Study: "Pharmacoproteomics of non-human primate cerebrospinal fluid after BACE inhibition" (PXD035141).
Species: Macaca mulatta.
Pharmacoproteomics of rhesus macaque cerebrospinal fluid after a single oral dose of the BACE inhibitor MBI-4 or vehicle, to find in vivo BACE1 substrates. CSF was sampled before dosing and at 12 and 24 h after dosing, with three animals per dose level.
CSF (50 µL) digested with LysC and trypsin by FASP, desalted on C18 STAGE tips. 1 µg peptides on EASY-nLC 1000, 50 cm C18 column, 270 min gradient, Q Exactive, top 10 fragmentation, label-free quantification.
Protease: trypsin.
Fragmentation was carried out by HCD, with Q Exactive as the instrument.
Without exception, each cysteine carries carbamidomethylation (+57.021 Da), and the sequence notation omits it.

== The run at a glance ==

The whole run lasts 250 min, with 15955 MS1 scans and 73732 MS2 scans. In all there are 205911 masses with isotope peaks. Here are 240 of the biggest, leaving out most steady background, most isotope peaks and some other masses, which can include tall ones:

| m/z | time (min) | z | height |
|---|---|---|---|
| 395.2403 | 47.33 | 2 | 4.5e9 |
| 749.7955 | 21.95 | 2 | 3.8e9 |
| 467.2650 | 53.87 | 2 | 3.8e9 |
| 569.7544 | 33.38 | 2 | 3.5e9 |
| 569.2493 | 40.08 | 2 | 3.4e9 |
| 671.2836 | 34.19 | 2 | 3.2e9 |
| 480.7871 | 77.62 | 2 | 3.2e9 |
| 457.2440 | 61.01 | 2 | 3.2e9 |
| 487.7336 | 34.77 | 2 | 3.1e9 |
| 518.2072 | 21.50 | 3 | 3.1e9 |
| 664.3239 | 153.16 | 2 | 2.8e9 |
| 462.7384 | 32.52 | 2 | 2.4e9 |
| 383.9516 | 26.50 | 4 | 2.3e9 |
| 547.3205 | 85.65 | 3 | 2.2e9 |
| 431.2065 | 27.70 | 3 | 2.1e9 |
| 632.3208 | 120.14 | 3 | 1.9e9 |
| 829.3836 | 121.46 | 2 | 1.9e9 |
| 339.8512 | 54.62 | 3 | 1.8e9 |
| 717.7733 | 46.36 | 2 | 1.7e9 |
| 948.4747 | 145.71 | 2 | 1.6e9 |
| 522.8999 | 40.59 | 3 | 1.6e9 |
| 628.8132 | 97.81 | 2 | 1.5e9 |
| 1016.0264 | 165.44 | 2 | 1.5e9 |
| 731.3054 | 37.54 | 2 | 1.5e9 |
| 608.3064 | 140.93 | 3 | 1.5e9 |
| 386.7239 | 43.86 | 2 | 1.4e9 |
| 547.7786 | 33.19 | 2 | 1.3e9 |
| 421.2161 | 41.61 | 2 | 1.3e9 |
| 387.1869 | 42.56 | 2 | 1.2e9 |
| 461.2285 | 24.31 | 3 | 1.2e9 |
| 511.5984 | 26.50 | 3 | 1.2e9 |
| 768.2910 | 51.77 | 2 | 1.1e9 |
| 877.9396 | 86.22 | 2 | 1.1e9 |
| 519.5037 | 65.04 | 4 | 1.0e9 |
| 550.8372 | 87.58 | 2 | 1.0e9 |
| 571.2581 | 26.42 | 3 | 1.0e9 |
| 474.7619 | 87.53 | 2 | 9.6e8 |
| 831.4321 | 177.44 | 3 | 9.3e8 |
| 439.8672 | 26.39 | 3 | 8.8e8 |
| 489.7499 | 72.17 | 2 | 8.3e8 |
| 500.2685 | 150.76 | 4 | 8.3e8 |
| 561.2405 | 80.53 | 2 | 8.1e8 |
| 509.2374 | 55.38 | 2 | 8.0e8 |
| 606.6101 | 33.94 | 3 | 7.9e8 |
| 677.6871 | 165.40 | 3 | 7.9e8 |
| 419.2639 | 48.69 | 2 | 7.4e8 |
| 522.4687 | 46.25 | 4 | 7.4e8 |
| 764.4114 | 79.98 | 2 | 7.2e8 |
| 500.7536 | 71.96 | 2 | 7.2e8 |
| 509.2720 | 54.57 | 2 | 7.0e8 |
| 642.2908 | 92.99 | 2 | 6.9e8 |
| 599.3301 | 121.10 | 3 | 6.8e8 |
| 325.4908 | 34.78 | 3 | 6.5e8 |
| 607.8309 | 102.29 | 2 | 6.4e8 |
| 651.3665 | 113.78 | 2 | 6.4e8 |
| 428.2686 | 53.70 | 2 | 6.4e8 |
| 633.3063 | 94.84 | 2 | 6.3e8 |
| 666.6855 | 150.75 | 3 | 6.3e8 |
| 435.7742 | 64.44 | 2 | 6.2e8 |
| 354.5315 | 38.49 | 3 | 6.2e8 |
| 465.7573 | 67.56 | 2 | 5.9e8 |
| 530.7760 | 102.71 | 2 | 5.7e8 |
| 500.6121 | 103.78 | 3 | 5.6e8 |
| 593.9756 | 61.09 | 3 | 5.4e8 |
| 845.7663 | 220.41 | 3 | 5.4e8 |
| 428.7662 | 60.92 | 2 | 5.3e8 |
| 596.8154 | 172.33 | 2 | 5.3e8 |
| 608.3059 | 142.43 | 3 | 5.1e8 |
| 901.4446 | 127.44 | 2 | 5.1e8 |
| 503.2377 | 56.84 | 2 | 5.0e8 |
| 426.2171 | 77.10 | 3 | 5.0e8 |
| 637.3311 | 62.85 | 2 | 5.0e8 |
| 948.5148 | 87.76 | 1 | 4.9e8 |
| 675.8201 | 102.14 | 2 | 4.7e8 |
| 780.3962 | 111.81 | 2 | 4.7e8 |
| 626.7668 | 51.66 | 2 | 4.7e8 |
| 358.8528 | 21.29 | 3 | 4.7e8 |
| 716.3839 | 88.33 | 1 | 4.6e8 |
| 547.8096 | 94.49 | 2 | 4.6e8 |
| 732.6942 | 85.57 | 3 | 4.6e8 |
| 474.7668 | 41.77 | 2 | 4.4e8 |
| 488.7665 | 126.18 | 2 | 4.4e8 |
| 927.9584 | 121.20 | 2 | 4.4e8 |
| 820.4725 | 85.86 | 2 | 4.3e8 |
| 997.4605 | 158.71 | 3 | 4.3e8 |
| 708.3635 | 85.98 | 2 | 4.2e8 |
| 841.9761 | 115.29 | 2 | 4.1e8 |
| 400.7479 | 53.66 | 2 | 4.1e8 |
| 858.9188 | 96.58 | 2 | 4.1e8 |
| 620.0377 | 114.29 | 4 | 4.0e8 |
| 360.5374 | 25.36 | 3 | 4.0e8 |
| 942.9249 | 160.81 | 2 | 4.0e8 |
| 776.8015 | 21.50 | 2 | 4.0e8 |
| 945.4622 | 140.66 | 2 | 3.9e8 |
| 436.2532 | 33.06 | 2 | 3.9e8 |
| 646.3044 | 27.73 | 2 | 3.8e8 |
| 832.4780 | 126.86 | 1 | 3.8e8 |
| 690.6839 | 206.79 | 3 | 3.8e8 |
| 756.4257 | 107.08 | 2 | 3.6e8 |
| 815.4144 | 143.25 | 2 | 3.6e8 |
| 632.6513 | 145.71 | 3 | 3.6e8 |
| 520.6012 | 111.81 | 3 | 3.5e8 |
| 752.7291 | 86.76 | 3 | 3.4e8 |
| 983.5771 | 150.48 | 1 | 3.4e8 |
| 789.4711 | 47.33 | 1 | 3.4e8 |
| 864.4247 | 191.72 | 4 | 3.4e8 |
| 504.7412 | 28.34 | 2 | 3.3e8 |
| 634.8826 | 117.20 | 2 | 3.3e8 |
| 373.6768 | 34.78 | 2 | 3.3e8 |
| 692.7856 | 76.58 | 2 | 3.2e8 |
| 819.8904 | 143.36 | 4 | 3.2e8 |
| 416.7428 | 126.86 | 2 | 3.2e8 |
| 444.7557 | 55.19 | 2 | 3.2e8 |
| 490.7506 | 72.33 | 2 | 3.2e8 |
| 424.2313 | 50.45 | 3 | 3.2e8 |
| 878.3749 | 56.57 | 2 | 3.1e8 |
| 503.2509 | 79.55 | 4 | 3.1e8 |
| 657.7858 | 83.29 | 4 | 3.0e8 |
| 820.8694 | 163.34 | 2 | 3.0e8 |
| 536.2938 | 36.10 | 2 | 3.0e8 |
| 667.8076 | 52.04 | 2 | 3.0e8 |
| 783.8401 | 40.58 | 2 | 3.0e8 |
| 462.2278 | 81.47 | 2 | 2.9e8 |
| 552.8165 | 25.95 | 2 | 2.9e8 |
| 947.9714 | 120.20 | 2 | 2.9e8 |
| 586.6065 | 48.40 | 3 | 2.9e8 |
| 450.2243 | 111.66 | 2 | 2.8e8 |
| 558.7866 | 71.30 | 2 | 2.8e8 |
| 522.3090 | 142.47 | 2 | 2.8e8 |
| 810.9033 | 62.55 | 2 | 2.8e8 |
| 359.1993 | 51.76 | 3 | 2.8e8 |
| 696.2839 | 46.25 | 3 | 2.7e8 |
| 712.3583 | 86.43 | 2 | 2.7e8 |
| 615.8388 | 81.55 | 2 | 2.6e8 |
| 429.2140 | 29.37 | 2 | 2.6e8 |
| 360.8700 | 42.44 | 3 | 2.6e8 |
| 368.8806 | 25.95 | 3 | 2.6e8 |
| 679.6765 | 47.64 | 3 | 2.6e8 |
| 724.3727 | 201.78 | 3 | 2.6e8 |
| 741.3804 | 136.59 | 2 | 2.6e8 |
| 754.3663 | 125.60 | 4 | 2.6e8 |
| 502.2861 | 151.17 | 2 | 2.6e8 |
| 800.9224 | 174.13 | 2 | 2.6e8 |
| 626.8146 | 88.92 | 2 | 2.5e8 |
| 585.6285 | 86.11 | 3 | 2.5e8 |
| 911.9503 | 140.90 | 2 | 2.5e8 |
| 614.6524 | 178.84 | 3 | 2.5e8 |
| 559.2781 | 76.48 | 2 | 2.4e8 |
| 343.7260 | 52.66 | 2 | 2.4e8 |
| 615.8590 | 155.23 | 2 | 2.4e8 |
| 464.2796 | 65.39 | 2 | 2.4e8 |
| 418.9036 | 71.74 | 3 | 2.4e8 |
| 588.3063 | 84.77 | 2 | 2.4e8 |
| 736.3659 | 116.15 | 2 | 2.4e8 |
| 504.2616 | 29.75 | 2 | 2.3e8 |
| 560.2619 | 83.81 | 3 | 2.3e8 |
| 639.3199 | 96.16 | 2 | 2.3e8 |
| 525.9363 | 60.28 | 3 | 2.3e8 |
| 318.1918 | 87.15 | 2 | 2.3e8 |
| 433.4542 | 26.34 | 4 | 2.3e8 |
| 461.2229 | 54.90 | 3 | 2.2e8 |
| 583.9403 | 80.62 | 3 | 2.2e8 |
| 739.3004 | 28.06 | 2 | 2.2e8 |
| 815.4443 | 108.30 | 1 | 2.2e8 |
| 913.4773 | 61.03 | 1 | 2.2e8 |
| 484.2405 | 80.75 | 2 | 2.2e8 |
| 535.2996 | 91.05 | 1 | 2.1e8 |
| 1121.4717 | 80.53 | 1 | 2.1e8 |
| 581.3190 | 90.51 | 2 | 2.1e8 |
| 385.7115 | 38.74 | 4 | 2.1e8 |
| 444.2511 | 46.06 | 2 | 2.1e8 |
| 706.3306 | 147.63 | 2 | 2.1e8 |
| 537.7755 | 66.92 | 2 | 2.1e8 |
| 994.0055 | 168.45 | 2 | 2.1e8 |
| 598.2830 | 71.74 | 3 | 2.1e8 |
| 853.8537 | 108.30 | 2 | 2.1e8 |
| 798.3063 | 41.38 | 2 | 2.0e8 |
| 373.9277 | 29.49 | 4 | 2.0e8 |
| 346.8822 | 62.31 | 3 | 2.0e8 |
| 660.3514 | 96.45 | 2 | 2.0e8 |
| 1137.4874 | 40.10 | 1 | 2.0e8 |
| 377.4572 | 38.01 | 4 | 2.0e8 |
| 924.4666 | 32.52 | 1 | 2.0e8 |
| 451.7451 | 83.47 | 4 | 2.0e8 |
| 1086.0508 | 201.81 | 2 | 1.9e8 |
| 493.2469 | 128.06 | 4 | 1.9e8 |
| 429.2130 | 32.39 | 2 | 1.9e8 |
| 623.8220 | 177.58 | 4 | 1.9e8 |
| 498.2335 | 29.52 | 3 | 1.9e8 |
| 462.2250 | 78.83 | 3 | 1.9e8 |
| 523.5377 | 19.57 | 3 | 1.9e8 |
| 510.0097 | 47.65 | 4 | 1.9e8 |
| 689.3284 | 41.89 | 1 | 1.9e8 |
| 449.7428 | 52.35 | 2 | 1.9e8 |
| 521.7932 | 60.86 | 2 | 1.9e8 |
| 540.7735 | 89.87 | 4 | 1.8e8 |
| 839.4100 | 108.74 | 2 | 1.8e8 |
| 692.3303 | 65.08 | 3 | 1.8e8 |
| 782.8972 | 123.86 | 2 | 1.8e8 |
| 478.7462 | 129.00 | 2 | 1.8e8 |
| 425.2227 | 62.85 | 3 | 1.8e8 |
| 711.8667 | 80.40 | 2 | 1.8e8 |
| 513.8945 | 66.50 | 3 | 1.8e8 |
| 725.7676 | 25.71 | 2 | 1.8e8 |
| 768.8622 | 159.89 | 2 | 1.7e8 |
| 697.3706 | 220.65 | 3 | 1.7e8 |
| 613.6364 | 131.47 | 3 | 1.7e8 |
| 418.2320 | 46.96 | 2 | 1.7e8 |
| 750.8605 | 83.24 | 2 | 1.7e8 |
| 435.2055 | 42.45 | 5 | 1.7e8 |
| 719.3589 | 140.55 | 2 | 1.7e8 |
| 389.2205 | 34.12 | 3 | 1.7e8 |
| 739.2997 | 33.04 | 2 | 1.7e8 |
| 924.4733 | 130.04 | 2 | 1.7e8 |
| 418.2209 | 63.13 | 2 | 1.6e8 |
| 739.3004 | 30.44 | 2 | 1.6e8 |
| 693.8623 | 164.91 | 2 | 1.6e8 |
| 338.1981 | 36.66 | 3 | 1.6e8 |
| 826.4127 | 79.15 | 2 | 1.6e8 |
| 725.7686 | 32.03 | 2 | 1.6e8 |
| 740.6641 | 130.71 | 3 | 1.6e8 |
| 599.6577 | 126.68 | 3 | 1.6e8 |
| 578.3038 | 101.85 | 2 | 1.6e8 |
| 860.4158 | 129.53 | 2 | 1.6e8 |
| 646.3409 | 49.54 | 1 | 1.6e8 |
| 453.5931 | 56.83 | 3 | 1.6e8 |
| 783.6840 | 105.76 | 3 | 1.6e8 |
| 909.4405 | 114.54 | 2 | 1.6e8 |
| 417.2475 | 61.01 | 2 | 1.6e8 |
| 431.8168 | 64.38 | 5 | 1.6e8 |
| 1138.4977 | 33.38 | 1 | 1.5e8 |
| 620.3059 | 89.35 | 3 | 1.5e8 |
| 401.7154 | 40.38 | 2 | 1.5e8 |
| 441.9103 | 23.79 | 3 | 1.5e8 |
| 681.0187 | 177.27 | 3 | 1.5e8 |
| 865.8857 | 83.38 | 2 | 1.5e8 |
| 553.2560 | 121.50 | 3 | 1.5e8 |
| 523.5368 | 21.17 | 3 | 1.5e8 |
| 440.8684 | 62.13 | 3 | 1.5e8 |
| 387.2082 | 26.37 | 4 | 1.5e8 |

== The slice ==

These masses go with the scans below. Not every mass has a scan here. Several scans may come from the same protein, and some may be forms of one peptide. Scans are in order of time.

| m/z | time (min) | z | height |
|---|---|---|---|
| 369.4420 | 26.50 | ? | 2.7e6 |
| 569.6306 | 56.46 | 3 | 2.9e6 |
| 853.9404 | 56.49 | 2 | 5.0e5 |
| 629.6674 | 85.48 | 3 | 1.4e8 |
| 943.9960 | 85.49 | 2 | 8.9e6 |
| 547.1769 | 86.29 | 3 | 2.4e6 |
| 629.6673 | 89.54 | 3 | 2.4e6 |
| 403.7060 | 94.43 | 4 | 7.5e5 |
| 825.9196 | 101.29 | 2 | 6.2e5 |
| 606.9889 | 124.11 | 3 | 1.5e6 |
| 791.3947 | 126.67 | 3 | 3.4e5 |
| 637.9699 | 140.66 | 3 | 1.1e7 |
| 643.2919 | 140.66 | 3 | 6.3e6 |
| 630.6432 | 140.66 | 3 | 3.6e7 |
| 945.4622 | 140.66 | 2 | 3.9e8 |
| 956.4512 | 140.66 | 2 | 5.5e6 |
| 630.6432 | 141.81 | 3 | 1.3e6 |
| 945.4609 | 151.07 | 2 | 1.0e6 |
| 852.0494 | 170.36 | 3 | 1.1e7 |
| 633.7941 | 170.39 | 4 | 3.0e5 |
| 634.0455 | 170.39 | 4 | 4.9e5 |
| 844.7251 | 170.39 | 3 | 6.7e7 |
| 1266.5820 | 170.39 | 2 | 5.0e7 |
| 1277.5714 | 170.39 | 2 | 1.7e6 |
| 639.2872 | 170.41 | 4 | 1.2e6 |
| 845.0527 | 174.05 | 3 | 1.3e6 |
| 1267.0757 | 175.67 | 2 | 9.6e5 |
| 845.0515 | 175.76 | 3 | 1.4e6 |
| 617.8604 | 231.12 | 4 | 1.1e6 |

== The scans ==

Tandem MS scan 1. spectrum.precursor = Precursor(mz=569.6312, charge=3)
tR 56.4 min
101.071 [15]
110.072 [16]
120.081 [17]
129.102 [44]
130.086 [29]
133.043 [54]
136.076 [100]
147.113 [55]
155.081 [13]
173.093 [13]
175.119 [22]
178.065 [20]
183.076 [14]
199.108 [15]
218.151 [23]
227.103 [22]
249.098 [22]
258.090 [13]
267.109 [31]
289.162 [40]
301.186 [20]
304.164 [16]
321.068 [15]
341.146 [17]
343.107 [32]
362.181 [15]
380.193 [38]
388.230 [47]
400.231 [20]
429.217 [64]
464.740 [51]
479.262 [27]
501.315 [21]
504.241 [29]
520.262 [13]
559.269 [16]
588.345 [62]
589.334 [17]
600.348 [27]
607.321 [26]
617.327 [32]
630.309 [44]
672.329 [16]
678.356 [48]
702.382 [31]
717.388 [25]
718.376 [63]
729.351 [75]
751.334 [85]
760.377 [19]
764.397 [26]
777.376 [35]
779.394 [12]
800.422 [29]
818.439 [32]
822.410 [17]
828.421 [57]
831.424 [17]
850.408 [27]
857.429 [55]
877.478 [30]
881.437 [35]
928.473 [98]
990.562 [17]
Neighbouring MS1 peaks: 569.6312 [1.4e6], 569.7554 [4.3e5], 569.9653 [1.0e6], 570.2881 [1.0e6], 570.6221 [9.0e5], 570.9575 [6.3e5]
Putative peptide: EHLVQATPENLQEAK (high, 99%)
Protein: Inter-alpha-trypsin inhibitor heavy chain H3 (ITIH3, F7GAT4)
What each peak is:
y1 147.113
y2 218.151
y6 702.382
y7 831.424
y8 928.473
y8^2 464.740
b2 267.109
b3 380.193
b4 479.262
b5 607.321
b5^2 304.164
b6 678.356
y1-H2O 129.102
y1-NH3 130.086
b2-H2O 249.098
b3-H2O 362.181
b12-NH3^2 672.329
internal PEN 341.146
imm(Q) 101.071
imm(H) 110.072
Likely also present: LRTEGDGVYTLNNEK, charge 3, m/z 570.29; its peaks: y4 504.241, y5 617.327, y6 718.376, b7 729.351, b8 828.421, y7 881.437

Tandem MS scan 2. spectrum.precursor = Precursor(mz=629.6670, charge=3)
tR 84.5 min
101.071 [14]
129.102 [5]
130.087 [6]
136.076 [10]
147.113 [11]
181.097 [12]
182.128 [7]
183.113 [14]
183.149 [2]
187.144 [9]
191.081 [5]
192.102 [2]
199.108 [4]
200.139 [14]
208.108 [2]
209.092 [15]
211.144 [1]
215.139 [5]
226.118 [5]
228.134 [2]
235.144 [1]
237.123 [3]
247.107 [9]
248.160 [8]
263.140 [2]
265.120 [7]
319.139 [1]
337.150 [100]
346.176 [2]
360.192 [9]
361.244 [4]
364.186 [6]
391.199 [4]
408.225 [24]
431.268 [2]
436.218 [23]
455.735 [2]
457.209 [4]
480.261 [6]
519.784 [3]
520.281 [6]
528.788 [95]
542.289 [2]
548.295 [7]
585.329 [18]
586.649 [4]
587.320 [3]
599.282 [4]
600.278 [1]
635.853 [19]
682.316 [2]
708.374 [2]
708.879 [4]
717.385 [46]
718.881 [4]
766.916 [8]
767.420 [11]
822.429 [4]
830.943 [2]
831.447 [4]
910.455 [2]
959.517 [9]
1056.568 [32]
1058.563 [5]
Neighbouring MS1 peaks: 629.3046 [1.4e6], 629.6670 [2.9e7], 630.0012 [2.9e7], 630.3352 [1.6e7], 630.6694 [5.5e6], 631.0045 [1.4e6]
Putative peptide: EPQVYTLPPSREELTK (high, 99%)
Protein: IGHG1*03 (IGHG1, A0AA48P936)
What each peak is:
y1 147.113
y2 248.160
y3 361.244
y8 959.517
y8^2 480.261
y9 1056.568
y9^2 528.788
y10^2 585.329
y11^2 635.853
y12^2 717.385
y13^2 766.916
y14^2 830.943
y15^3 586.649
y1-H2O 129.102
y1-NH3 130.087
y9-H2O^2 519.784
y12-H2O^2 708.374
y14-NH3^2 822.429
b2-H2O 209.092
b3-H2O 337.150
b4-H2O 436.218
b5-H2O 599.282
a2 199.108
internal LP-CO 183.149
internal TL-CO 187.144
internal QV-CO 200.139
internal LP 211.144
internal TL 215.139
internal PQ 226.118
internal QV 228.134
internal VY-CO 235.144
internal YT-CO 237.123
internal YT-H2O 247.107
internal VY 263.140
internal YT 265.120
internal VYT-H2O 346.176
internal VYT 364.186
internal QVY 391.199
imm(Q) 101.071
imm(Y) 136.076
y13^2 M+1 767.420

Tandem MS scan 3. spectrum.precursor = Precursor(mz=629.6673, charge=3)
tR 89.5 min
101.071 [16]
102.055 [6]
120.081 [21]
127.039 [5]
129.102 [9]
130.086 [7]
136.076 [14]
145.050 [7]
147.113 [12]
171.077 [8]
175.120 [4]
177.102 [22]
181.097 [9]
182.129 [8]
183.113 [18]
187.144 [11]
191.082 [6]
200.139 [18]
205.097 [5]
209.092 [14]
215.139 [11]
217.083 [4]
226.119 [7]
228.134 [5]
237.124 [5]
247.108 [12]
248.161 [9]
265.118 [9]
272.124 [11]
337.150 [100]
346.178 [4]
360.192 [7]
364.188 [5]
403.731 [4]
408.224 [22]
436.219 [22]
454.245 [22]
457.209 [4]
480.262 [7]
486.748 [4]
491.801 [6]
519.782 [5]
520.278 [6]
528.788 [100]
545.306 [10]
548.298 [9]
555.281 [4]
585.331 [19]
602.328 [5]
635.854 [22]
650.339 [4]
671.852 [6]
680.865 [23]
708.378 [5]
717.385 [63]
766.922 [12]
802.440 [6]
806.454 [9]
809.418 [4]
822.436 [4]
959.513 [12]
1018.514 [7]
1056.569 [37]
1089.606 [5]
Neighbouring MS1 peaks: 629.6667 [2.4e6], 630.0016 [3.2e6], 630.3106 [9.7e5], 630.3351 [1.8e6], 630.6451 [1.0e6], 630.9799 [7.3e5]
Same precursor as scan 2, but 5 min later. Shared peaks include that scan's y8, y8^2, y9, y9^2, y10^2, y11^2, y12^2 and y13^2.
Putative peptide: EPQVYTLPPSREELTK (high, 99%)
Protein: IGHG1*03 (IGHG1, A0AA48P936)
What each peak is:
y1 147.113
y2 248.161
y8 959.513
y8^2 480.262
y9 1056.569
y9^2 528.788
y10^2 585.331
y11^2 635.854
y12^2 717.385
y13^2 766.922
y1-H2O 129.102
y1-NH3 130.086
y9-H2O^2 519.782
y9-NH3^2 520.278
y12-H2O^2 708.378
y14-NH3^2 822.436
b2-H2O 209.092
b3-H2O 337.150
b4-H2O 436.219
a1 102.055
internal TL-CO 187.144
internal QV-CO 200.139
internal TL 215.139
internal PQ 226.119
internal QV 228.134
internal YT-CO 237.124
internal YT-H2O 247.108
internal YT 265.118
internal VYT-H2O 346.178
internal VYT 364.188
imm(Q) 101.071
imm(Y) 136.076

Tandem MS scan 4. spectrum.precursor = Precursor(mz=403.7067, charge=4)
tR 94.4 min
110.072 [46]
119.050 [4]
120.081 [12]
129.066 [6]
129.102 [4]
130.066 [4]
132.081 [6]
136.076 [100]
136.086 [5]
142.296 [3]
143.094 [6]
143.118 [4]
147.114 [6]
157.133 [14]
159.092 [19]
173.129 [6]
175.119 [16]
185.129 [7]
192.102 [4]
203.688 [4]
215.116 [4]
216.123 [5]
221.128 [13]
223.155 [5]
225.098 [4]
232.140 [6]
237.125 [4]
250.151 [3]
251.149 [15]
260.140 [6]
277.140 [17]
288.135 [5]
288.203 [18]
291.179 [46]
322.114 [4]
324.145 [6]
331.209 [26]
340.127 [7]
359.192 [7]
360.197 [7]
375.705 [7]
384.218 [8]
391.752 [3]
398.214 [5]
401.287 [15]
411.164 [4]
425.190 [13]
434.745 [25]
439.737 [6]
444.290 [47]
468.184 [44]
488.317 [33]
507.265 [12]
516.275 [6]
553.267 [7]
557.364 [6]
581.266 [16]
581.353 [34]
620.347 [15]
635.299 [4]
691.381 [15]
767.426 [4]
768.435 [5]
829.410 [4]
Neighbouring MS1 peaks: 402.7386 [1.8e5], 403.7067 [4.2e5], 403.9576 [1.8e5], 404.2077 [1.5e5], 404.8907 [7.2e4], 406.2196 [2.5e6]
Putative peptide: DSHAGLYTWHLVGR (high, 99%)
Protein: Protein K-12 (EGK_09127, G7NHH8)
What each peak is:
y1 175.119
y2 232.140
y3 331.209
y4 444.290
y5 581.353
y5^2 291.179
y6 767.426
y6^2 384.218
y7^2 434.745
y8^2 516.275
b3 340.127
b4 411.164
b5 468.184
b6 581.266
y2-NH3 215.116
y6-NH3^2 375.705
y8-H2O^2 507.265
b3-H2O 322.114
internal AG 129.066
internal HL-CO 223.155
internal SH 225.098
internal HL 251.149
internal TW-CO 260.140
internal TW 288.135
internal WH 324.145
internal TWH 425.190
imm(H) 110.072
imm(Y) 136.076
imm(W) 159.092

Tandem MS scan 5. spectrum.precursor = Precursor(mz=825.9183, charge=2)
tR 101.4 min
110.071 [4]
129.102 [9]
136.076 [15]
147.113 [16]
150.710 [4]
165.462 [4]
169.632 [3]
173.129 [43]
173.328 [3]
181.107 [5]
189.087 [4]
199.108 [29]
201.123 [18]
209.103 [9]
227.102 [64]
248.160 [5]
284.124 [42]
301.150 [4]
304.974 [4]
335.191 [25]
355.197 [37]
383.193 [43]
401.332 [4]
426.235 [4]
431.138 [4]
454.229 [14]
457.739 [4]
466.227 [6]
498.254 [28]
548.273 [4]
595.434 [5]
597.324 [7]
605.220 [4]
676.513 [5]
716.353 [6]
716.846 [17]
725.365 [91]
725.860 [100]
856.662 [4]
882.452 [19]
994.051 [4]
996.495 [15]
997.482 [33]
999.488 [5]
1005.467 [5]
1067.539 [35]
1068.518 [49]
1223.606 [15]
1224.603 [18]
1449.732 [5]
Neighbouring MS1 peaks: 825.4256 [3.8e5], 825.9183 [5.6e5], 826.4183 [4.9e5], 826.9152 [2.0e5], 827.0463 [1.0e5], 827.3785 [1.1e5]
Putative peptide: SLPEGVAN[Deamidated]GVEVYSTK (fairly high, 95%)
Protein: Inter-alpha-trypsin inhibitor heavy chain H3 (ITIH3, F7GAT4)
What each peak is:
y1 147.113
y2 248.160
y3 335.191
y4 498.254
y5 597.324
y8 882.452
y9 997.482
y10 1068.518
y12 1224.603
y14^2 725.860
b2 201.123
y1-H2O 129.102
y14-H2O^2 716.846
b5-H2O 466.227
a2 173.129
internal ST 189.087
internal PE-CO 199.108
internal PE 227.102
internal PEG 284.124
internal PEGV 383.193
internal PEGVA 454.229
imm(Y) 136.076

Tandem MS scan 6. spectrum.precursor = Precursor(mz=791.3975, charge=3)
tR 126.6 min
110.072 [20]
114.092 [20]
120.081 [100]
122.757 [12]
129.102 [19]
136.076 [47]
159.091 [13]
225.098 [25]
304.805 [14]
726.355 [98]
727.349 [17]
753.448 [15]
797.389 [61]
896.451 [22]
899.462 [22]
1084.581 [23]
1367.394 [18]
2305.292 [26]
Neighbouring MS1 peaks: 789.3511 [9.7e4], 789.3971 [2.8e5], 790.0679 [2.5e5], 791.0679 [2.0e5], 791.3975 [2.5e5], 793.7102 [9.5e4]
Putative peptide: LRAQGQESTIFN[Deamidated]EVAPGYFSR isolated at M+1 (very low, 30%); alternatively LRAQGQESTIFNEVAPGYFSR isolated at M+2 (very low, 25%); alternatively something unlisted (low, 45%)
The extra dalton could be deamidation or an isotope peak.
Protein: Protein K-12 (EGK_09127, G7NHH8), if the peptide is right
What each peak is under the best match:
y6 726.355
y7 797.389
y8 896.451
b10 1084.581
imm(F) 120.081
imm(Y) 136.076

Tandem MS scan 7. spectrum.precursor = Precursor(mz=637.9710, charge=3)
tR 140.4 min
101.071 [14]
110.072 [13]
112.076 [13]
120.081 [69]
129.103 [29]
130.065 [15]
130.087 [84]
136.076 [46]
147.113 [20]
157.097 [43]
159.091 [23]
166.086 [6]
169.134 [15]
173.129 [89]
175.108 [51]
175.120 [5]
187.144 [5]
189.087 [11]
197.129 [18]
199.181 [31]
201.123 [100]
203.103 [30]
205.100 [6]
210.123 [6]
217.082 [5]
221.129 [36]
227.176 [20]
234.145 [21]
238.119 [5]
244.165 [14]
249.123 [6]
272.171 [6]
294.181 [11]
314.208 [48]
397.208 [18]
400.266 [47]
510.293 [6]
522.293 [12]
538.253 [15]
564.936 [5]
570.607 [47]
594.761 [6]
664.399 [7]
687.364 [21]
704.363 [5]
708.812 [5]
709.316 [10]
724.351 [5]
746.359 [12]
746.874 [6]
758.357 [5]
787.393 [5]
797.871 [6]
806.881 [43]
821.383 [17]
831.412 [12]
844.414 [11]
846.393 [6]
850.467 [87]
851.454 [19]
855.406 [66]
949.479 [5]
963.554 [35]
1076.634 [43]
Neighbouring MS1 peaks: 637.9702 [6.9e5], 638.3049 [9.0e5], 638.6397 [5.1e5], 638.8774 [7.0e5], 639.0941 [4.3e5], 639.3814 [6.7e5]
Putative peptide: TTPPVLDSDGSYFLYSK, carrying a sodium ion in place of a proton (+21.982 Da) at an undetermined site (fairly high, 90%)
Protein: IGHG1*03 (IGHG1, A0AA48P936)
What each peak is:
y1 147.113
y2 234.145
y4 510.293
y10^2 594.761
y13^2 758.357
y14^2 806.881
y14^3 538.253
y15^2 855.406
y15^3 570.607
b2 203.103
b4 397.208
y1-H2O 129.103
y1-NH3 130.087
y14-H2O^2 797.871
y15-H2O^2 846.393
a2 175.108
internal PPV 294.181
internal PPVLD 522.293
imm(F) 120.081
imm(Y) 136.076

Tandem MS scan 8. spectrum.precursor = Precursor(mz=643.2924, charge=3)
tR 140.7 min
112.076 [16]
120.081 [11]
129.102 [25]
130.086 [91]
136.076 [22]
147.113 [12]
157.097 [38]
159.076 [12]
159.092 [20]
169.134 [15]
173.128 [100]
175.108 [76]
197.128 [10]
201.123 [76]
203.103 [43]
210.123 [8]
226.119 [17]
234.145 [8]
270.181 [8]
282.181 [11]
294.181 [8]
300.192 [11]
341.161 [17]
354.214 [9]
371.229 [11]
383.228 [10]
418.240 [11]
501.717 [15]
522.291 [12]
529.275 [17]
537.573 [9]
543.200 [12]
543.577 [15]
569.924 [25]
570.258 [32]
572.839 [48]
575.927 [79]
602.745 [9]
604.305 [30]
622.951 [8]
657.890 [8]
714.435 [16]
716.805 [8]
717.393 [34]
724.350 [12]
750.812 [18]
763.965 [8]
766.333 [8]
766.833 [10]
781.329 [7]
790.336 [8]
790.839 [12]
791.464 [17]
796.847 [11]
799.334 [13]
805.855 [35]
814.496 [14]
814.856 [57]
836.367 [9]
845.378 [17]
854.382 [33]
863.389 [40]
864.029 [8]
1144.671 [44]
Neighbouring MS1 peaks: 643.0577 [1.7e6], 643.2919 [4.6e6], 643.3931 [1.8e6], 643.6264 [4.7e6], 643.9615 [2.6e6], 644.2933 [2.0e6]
Putative peptide: TTPPVLDSDGSYFLYSK plus a calcium ion in place of two protons (+37.947 Da), site not determined (low, 40%); alternatively something unlisted (low, 60%)
Protein: IGHG1*03 (IGHG1, A0AA48P936), if the peptide is right
What each peak is:
y1 147.113
y2 234.145
y10^2 602.745
y12^2 716.805
y13^2 766.333
y14^2 814.856
y14^3 543.577
y15^2 863.389
y15^3 575.927
b2 203.103
y1-H2O 129.102
y1-NH3 130.086
y14-H2O^2 805.855
y15-H2O^2 854.382
a2 175.108
internal PPV 294.181
internal PPVLD 522.291
imm(F) 120.081
imm(Y) 136.076
y13^2 M+1 766.833

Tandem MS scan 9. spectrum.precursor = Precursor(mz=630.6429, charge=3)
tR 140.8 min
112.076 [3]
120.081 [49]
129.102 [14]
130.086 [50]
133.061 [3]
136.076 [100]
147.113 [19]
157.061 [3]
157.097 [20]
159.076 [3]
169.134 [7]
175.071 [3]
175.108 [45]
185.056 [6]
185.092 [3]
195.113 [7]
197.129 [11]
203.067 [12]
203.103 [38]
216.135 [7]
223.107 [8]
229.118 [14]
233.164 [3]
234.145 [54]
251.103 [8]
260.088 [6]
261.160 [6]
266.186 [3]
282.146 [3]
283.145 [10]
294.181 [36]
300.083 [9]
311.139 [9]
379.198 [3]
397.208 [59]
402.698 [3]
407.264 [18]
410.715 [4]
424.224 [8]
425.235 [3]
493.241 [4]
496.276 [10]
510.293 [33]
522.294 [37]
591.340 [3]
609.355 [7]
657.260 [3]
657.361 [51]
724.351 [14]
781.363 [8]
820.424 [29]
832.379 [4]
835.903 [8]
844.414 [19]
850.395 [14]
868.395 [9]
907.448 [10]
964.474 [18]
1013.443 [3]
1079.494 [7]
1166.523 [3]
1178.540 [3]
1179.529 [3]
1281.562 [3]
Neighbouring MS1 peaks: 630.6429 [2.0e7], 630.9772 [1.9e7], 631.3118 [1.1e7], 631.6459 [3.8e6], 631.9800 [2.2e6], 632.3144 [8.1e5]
Relative to scan 7, this peptide measures about 21.98 Da lighter. Shared peaks include scan 7's b2, b4, y1, y2 and y4. Moved by the same mass, divided by the ion's charge: that scan's y15^2 to 844.414.
Putative peptide: TTPPVLDSDGSYFLYSK (high, 99%)
Protein: IGHG1*03 (IGHG1, A0AA48P936)
What each peak is:
y1 147.113
y2 234.145
y4 510.293
y5 657.361
y6 820.424
y6^2 410.715
y7 907.448
y8 964.474
y11 1281.562
y15^2 844.414
b2 203.103
b4 397.208
b5 496.276
b6 609.355
y1-H2O 129.102
y1-NH3 130.086
y2-H2O 216.135
y15-NH3^2 835.903
b2-H2O 185.092
b3-H2O 282.146
b4-H2O 379.198
a2 175.108
internal PV-CO 169.134
internal DS-CO 175.071
internal DS-H2O 185.056
internal PP 195.113
internal PV 197.129
internal DS 203.067
internal SY-CO 223.107
internal LD 229.118
internal FL-CO 233.164
internal SY 251.103
internal SDG 260.088
internal FL 261.160
internal YF-CO 283.145
internal PPV 294.181
internal YF 311.139
internal PPVL 407.264
internal YFL 424.224
internal PPVLD 522.294
imm(F) 120.081
imm(Y) 136.076

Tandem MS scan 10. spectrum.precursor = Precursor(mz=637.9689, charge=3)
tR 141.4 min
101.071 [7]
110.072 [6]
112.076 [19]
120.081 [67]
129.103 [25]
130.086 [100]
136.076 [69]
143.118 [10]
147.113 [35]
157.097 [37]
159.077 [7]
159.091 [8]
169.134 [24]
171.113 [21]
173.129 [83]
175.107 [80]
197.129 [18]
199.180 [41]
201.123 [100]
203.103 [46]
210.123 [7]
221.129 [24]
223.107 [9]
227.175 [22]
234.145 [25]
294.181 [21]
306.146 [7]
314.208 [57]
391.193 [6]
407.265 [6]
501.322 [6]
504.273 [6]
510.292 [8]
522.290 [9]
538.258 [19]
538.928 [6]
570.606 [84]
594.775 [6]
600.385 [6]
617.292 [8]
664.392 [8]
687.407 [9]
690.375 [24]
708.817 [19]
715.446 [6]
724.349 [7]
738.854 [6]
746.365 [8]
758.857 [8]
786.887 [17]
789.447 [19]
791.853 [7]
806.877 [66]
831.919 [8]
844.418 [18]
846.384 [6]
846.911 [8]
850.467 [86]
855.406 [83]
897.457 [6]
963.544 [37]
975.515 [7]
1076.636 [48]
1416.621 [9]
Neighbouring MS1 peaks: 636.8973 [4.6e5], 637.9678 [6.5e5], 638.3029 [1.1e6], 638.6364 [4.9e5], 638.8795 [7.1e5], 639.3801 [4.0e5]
Putative peptide: TTPPVLDSDGSYFLYSK with a sodium ion in place of a proton (+21.982 Da); the site is not settled (low, 40%); alternatively something unlisted (low, 60%)
Protein: IGHG1*03 (IGHG1, A0AA48P936), if the peptide is right
What each peak is:
y1 147.113
y2 234.145
y4 510.292
y12 1416.621
y12^2 708.817
y14^2 806.877
y14^3 538.258
y15^2 855.406
y15^3 570.606
b2 203.103
b7 746.365
y1-H2O 129.103
y1-NH3 130.086
a2 175.107
internal PPV 294.181
internal PPVL 407.265
imm(F) 120.081
imm(Y) 136.076

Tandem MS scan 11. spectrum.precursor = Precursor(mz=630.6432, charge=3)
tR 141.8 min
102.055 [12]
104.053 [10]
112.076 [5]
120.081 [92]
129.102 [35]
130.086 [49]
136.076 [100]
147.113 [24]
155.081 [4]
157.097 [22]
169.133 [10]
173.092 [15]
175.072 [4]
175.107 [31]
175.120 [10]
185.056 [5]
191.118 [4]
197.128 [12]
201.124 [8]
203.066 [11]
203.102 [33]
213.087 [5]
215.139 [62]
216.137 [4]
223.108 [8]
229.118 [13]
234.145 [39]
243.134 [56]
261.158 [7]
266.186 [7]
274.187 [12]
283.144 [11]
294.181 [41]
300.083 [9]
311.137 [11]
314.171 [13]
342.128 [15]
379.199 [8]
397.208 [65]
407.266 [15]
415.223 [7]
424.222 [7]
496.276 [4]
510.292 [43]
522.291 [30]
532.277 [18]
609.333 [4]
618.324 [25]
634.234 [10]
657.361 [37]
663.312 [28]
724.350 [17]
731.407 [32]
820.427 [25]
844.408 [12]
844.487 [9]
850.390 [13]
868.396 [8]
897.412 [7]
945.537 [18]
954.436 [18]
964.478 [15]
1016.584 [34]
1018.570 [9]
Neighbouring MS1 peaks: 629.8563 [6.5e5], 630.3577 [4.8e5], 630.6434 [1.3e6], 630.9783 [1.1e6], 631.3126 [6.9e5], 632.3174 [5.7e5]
The same precursor as scan 9. Recurring here: that scan's b5, y1, y2, y4, y5, y6, y8 and y15^2.
Putative peptide: TTPPVLDSDGSYFLYSK (high, 99%)
Protein: IGHG1*03 (IGHG1, A0AA48P936)
What each peak is:
y1 147.113
y2 234.145
y4 510.292
y5 657.361
y6 820.427
y8 964.478
y15^2 844.408
b2 203.102
b4 397.208
b5 496.276
y1-H2O 129.102
y1-NH3 130.086
y2-H2O 216.137
b4-H2O 379.199
a2 175.107
internal PV-CO 169.133
internal DS-CO 175.072
internal DS-H2O 185.056
internal PV 197.128
internal LD-CO 201.124
internal DS 203.066
internal LD 229.118
internal FL 261.158
internal YF-CO 283.144
internal PPV 294.181
internal YF 311.137
internal PPVL 407.266
internal YFL 424.222
internal PPVLD 522.291
imm(F) 120.081
imm(Y) 136.076

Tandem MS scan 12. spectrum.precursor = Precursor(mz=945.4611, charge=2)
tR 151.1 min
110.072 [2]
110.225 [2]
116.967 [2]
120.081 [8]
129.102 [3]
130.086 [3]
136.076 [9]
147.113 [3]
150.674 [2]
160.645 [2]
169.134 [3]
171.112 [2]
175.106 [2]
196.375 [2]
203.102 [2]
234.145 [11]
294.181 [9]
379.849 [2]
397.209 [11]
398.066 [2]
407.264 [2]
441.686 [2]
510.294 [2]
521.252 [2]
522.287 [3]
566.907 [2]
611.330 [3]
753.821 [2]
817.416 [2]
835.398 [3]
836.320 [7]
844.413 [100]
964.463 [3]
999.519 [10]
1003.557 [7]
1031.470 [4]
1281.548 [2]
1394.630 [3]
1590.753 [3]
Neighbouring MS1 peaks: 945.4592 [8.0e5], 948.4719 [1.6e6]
The same neutral mass as scan 11, at another charge, but 9 min later. Shared peaks include that scan's b2, b4, y1, y2, y4, y8 and y15^2.
Putative peptide: TTPPVLDSDGSYFLYSK (high, 99%)
Protein: IGHG1*03 (IGHG1, A0AA48P936)
What each peak is:
y1 147.113
y2 234.145
y4 510.294
y8 964.463
y11 1281.548
y12 1394.630
y14 1590.753
y15^2 844.413
b2 203.102
b4 397.209
y1-H2O 129.102
y1-NH3 130.086
y15-H2O^2 835.398
a2 175.106
internal PPV 294.181
internal PPVL 407.264
internal PPVLD 522.287
imm(F) 120.081
imm(Y) 136.076

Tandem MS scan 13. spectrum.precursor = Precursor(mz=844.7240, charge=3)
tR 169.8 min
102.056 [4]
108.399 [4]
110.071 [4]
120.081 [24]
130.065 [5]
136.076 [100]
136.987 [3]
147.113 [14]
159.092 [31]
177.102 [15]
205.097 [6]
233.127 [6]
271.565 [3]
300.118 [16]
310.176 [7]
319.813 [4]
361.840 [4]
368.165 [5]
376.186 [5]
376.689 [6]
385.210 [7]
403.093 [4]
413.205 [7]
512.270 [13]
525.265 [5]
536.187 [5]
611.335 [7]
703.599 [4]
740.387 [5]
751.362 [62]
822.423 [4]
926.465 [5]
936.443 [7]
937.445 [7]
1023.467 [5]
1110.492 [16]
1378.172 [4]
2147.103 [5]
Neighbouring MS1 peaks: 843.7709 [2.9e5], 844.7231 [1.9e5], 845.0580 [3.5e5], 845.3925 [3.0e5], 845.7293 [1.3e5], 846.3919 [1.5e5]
Putative peptide: GFYPSDIVVEWESSGQPENTYK (fairly high, 90%)
Protein: IGHG1*03 (IGHG1, A0AA48P936)
What each peak is:
y1 147.113
y2 310.176
y4 525.265
y6 751.362
y6^2 376.186
y8 936.443
y9 1023.467
b2 205.097
b3 368.165
a2 177.102
internal PSD 300.118
internal PSDI 413.205
internal PSDIV 512.270
imm(E) 102.056
imm(F) 120.081
imm(Y) 136.076
imm(W) 159.092
y8 M+1 937.445

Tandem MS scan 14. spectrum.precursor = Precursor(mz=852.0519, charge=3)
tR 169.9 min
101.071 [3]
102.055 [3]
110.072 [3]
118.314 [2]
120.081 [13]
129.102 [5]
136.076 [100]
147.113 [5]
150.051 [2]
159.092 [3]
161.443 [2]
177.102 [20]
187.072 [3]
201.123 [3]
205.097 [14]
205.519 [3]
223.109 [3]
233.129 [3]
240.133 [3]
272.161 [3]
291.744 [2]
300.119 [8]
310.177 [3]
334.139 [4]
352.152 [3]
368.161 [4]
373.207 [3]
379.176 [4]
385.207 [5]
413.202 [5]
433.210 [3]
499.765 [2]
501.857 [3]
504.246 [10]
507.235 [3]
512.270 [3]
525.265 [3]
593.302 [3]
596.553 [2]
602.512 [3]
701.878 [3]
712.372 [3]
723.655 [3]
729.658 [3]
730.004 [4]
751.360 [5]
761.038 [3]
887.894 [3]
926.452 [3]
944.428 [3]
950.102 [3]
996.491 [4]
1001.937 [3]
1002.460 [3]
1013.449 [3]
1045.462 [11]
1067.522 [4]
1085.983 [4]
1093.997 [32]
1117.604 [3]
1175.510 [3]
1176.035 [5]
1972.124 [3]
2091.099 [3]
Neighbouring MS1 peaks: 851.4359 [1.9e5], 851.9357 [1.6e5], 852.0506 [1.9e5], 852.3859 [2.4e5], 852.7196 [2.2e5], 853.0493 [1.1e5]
Putative peptide: GFYPSDIVVEWESSGQPENTYK and a sodium ion in place of a proton (+21.982 Da), position not fixed by the fragments (low, 40%); alternatively something unlisted (low, 60%)
Protein: IGHG1*03 (IGHG1, A0AA48P936), if the peptide is right
What each peak is:
y1 147.113
y2 310.177
y4 525.265
y9 1045.462
y15^2 887.894
y16^2 944.428
y17^2 1001.937
y19^2 1093.997
y20^2 1175.510
b2 205.097
b3 368.161
y1-H2O 129.102
a2 177.102
internal PSD 300.119
internal PSDI 413.202
internal PSDIV 512.270
imm(Q) 101.071
imm(E) 102.055
imm(F) 120.081
imm(Y) 136.076
imm(W) 159.092

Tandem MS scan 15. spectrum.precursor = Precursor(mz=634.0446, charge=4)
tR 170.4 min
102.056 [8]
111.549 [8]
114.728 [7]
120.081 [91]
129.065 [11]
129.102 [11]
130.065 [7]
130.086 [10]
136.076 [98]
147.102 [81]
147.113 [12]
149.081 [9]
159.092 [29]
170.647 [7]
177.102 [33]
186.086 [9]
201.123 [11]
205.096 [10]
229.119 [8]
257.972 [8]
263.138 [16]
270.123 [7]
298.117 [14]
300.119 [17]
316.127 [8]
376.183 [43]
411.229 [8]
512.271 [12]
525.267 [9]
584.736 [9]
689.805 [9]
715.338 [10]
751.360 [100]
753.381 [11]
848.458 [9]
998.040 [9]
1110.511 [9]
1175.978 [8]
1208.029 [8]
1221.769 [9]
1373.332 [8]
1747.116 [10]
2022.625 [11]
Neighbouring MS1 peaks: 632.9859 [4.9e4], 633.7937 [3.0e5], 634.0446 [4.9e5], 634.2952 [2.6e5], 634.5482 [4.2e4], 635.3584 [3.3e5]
Putative peptide: GFYPSDIVVEWESSGQPENTYK isolated at M+1 (fairly high, 90%)
Protein: IGHG1*03 (IGHG1, A0AA48P936)
What each peak is:
y1 147.113
y3 411.229
y4 525.267
y4^2 263.138
y6 751.360
y6^2 376.183
y10 1110.511
b2 205.096
y1-H2O 129.102
y1-NH3 130.086
a2 177.102
internal GQ 186.086
internal DI-CO 201.123
internal DI 229.119
internal EW-H2O 298.117
internal PSD 300.119
internal EW 316.127
internal PSDIV 512.271
imm(E) 102.056
imm(F) 120.081
imm(Y) 136.076
imm(W) 159.092

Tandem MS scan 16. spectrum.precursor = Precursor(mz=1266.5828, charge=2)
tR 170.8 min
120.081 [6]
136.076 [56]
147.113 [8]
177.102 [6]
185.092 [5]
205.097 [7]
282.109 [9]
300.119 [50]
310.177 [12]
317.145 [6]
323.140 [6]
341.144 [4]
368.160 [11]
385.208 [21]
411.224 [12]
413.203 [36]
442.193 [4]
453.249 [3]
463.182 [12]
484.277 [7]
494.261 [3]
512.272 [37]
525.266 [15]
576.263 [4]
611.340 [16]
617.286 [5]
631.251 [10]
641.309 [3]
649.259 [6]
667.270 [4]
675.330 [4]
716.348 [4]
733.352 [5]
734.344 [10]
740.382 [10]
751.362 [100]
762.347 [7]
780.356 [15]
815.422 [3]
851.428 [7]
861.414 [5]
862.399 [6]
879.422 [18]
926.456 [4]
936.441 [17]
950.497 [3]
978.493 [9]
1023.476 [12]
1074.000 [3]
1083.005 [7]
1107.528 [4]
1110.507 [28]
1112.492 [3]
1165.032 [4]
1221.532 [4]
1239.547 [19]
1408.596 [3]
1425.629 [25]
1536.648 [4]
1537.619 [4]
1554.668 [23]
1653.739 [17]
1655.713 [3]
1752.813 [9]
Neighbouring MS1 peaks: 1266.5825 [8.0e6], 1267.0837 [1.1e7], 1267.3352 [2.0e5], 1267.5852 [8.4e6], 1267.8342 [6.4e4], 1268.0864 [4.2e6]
Same neutral mass as scan 13, at another charge. The peaks in common include scan 13's b2, b3, y1, y2, y4, y6, y8 and y9.
Putative peptide: GFYPSDIVVEWESSGQPENTYK (high, 99%)
Protein: IGHG1*03 (IGHG1, A0AA48P936)
What each peak is:
y1 147.113
y2 310.177
y3 411.224
y4 525.266
y6 751.362
y8 936.441
y9 1023.476
y10 1110.507
y11 1239.547
y12 1425.629
y13 1554.668
y15 1752.813
y19^2 1083.005
b2 205.097
b3 368.160
b6 667.270
b7 780.356
b8 879.422
b9 978.493
b10 1107.528
b15 1653.739
y6-H2O 733.352
y7-NH3 862.399
y11-H2O 1221.532
y12-NH3 1408.596
y13-H2O 1536.648
y19-H2O^2 1074.000
b6-H2O 649.259
b7-H2O 762.347
b8-H2O 861.414
a2 177.102
a8 851.428
a9 950.497
internal PS 185.092
internal PSD-H2O 282.109
internal PSD 300.119
internal PEN 341.144
internal PSDI 413.203
internal PENT 442.193
internal YPSD 463.182
internal PSDIV 512.272
internal PSDIVV 611.340
imm(F) 120.081
imm(Y) 136.076

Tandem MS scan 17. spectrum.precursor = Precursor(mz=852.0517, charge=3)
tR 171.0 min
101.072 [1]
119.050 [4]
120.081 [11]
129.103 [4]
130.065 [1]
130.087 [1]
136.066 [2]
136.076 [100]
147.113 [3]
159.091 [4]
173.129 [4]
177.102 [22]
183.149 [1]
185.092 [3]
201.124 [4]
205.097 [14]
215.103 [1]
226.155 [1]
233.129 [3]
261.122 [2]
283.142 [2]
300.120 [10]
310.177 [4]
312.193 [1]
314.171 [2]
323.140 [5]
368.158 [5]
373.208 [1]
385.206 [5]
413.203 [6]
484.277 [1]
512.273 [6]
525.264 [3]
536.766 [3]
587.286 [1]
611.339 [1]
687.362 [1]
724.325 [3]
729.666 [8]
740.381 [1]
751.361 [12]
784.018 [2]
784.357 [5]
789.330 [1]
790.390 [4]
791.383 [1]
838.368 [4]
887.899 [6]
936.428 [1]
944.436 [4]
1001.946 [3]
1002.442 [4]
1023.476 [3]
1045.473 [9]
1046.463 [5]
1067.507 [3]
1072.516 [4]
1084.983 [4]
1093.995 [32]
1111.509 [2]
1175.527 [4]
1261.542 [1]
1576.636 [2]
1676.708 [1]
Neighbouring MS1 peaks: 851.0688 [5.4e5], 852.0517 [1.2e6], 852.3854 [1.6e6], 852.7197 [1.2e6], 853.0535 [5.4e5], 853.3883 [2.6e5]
Against scan 16, the neutral mass is about 21.98 Da heavier. Shared peaks include that scan's b2, b3, y1, y2, y4, y6, y8 and y9. Moved by the same mass, divided by the ion's charge: that scan's y11 to 1261.542, y13 to 1576.636, y19^2 to 1093.995.
Putative peptide: GFYPSDIVVEWESSGQPENTYK with a sodium ion in place of a proton (+21.982 Da) (unlocalised) (fairly high, 90%)
Protein: IGHG1*03 (IGHG1, A0AA48P936)
What each peak is:
y1 147.113
y2 310.177
y4 525.264
y6 751.361
y8 936.428
y9 1023.476
y11 1261.542
y13 1576.636
y14^2 838.368
y15^2 887.899
y16^2 944.436
y17^2 1001.946
y18^2 1045.473
y19^2 1093.995
y19^3 729.666
y20^2 1175.527
y20^3 784.018
b2 205.097
b3 368.158
y1-H2O 129.103
y1-NH3 130.087
y19-H2O^2 1084.983
a2 177.102
internal PS 185.092
internal YP-CO 233.129
internal YP 261.122
internal GQP 283.142
internal PSD 300.120
internal PSDI 413.203
internal PSDIV 512.273
internal PSDIVV 611.339
imm(Q) 101.072
imm(F) 120.081
imm(Y) 136.076
imm(W) 159.091
y20^3 M+1 784.357
y17^2 M+1 1002.442

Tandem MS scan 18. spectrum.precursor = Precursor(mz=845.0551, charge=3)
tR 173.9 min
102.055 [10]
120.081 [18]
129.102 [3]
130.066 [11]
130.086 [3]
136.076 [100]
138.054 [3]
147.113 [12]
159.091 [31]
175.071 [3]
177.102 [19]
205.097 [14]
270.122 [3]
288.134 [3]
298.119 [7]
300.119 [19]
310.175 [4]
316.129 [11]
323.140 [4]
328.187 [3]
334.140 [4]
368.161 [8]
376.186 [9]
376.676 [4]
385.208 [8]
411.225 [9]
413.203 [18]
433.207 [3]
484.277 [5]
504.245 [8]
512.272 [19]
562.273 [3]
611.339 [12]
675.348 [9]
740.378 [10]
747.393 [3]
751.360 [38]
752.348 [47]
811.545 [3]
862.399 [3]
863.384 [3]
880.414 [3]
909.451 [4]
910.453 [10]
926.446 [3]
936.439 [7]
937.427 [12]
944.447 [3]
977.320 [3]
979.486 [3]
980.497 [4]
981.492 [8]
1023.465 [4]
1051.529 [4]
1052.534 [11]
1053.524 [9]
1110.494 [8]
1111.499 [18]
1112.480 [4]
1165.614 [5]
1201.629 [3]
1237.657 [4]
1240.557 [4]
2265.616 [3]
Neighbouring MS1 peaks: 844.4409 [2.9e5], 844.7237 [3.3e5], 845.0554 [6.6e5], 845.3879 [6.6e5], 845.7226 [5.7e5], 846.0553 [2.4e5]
Putative peptide: no peptide assigned

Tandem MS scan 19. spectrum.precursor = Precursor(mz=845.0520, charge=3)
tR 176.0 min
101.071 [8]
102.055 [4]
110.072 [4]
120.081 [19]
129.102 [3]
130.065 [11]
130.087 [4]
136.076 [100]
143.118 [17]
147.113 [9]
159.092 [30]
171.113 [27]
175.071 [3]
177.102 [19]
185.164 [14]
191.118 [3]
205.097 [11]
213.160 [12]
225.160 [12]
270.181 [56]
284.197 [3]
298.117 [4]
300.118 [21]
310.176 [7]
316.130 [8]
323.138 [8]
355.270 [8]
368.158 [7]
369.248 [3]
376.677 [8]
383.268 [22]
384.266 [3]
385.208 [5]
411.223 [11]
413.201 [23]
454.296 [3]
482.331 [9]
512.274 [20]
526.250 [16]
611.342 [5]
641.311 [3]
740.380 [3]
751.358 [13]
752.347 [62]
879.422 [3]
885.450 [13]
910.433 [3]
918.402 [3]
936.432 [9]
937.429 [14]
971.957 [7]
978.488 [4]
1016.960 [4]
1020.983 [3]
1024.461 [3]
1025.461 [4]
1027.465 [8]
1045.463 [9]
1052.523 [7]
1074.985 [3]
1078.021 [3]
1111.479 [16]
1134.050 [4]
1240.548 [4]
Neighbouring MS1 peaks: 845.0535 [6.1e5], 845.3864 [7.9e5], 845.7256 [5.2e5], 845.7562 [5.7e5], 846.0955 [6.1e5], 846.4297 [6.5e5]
Compared with scan 16, this peptide measures about 0.98 Da heavier. Shared peaks include that scan's b2, b3, b8, b9, y1, y2 and y3. Moved by the same mass: that scan's y4 to 526.250, y6 to 752.347, y8 to 937.429, y9 to 1024.461, y10 to 1111.479.
Putative peptide: GFYPSDIVVEWESSGQPEN[Deamidated]TYK (high, 99%)
Protein: IGHG1*03 (IGHG1, A0AA48P936)
What each peak is:
y1 147.113
y2 310.176
y3 411.223
y4 526.250
y6 752.347
y6^2 376.677
y8 937.429
y9 1024.461
y10 1111.479
y11 1240.548
b2 205.097
b3 368.158
b8 879.422
b9 978.488
y1-H2O 129.102
y1-NH3 130.087
y19-NH3^2 1074.985
a2 177.102
internal SS 175.071
internal IV-CO 185.164
internal IV 213.160
internal EW-H2O 298.117
internal PSD 300.118
internal EW 316.130
internal PSDI 413.201
internal PSDIV 512.274
internal PSDIVV 611.342
imm(Q) 101.071
imm(E) 102.055
imm(F) 120.081
imm(Y) 136.076
imm(W) 159.092

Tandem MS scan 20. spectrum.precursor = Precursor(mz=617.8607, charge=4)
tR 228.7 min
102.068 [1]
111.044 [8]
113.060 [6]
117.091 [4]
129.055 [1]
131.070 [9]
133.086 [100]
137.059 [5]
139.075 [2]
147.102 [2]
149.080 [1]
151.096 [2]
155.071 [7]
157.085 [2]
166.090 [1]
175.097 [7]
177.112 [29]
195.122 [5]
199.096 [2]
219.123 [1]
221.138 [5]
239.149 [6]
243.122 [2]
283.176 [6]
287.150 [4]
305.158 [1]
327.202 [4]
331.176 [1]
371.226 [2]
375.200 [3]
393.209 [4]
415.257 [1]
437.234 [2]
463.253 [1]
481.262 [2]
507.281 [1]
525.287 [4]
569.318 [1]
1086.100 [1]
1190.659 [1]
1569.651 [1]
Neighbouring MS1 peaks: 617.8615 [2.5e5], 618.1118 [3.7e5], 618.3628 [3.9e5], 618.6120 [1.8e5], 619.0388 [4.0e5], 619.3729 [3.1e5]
Putative peptide: unassigned

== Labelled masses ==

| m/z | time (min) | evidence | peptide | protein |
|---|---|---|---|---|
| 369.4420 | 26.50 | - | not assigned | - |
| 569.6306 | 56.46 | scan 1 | EHLVQATPENLQEAK | ITIH3 |
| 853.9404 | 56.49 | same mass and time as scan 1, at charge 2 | EHLVQATPENLQEAK | ITIH3 |
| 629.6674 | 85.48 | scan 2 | EPQVYTLPPSREELTK | IGHG1 |
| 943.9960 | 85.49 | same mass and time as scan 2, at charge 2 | EPQVYTLPPSREELTK | IGHG1 |
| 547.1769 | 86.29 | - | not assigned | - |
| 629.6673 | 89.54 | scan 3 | EPQVYTLPPSREELTK | IGHG1 |
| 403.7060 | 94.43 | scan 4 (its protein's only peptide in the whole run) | DSHAGLYTWHLVGR | Protein K-12 (G7NHH8) (rests on one peptide) |
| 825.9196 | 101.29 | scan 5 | SLPEGVAN[Deamidated]GVEVYSTK | ITIH3 |
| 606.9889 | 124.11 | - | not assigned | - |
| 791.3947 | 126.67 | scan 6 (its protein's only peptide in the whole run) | LRAQGQESTIFN[Deamidated]EVAPGYFSR isolated at M+1 (only a guess) | Protein K-12 (G7NHH8), if the peptide is right (rests on one peptide) |
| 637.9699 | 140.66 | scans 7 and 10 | TTPPVLDSDGSYFLYSK with a sodium ion in place of a proton (+21.982 Da) (unlocalised) | IGHG1 |
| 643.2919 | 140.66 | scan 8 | TTPPVLDSDGSYFLYSK with a calcium ion in place of two protons (+37.947 Da); the site is not settled (only a guess) | IGHG1, if the peptide is right |
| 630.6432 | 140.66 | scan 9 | TTPPVLDSDGSYFLYSK | IGHG1 |
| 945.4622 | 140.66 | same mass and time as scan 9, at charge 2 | TTPPVLDSDGSYFLYSK | IGHG1 |
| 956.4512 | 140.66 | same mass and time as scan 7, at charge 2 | TTPPVLDSDGSYFLYSK, carrying a sodium ion in place of a proton (+21.982 Da) at an undetermined site | IGHG1 |
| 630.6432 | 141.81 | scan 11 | TTPPVLDSDGSYFLYSK | IGHG1 |
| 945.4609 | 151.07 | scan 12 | TTPPVLDSDGSYFLYSK | IGHG1 |
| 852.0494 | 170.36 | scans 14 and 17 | GFYPSDIVVEWESSGQPENTYK with a sodium ion in place of a proton (+21.982 Da) (unlocalised) | IGHG1 |
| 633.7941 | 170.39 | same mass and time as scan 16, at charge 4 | GFYPSDIVVEWESSGQPENTYK | IGHG1 |
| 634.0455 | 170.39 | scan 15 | GFYPSDIVVEWESSGQPENTYK isolated at M+1 | IGHG1 |
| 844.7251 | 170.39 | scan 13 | GFYPSDIVVEWESSGQPENTYK | IGHG1 |
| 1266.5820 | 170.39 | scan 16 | GFYPSDIVVEWESSGQPENTYK | IGHG1 |
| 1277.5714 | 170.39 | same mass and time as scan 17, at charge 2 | GFYPSDIVVEWESSGQPENTYK with a sodium ion in place of a proton (+21.982 Da) (unlocalised) | IGHG1 |
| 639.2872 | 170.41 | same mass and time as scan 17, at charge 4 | GFYPSDIVVEWESSGQPENTYK + a sodium ion in place of a proton (+21.982 Da) (site open) | IGHG1 |
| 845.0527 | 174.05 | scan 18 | not assigned | - |
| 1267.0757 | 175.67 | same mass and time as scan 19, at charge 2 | GFYPSDIVVEWESSGQPEN[Deamidated]TYK | IGHG1 |
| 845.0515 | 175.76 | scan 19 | GFYPSDIVVEWESSGQPEN[Deamidated]TYK | IGHG1 |
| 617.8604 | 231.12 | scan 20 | not assigned | - |

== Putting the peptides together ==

- Scans 1 and 5: 2 peptides of Inter-alpha-trypsin inhibitor heavy chain H3 (ITIH3, F7GAT4). These scans cover residues 34-49 and 334-348 of its 891 residues.
- Scans 2, 3, 7, 9, 11, 12, 13, 15, 16, 17 and 19: 3 peptides of IGHG1*03 (IGHG1, A0AA48P936). These scans cover residues 230-245 and 256-294 of its 332 residues. Scans 8, 10 and 14 may belong here too.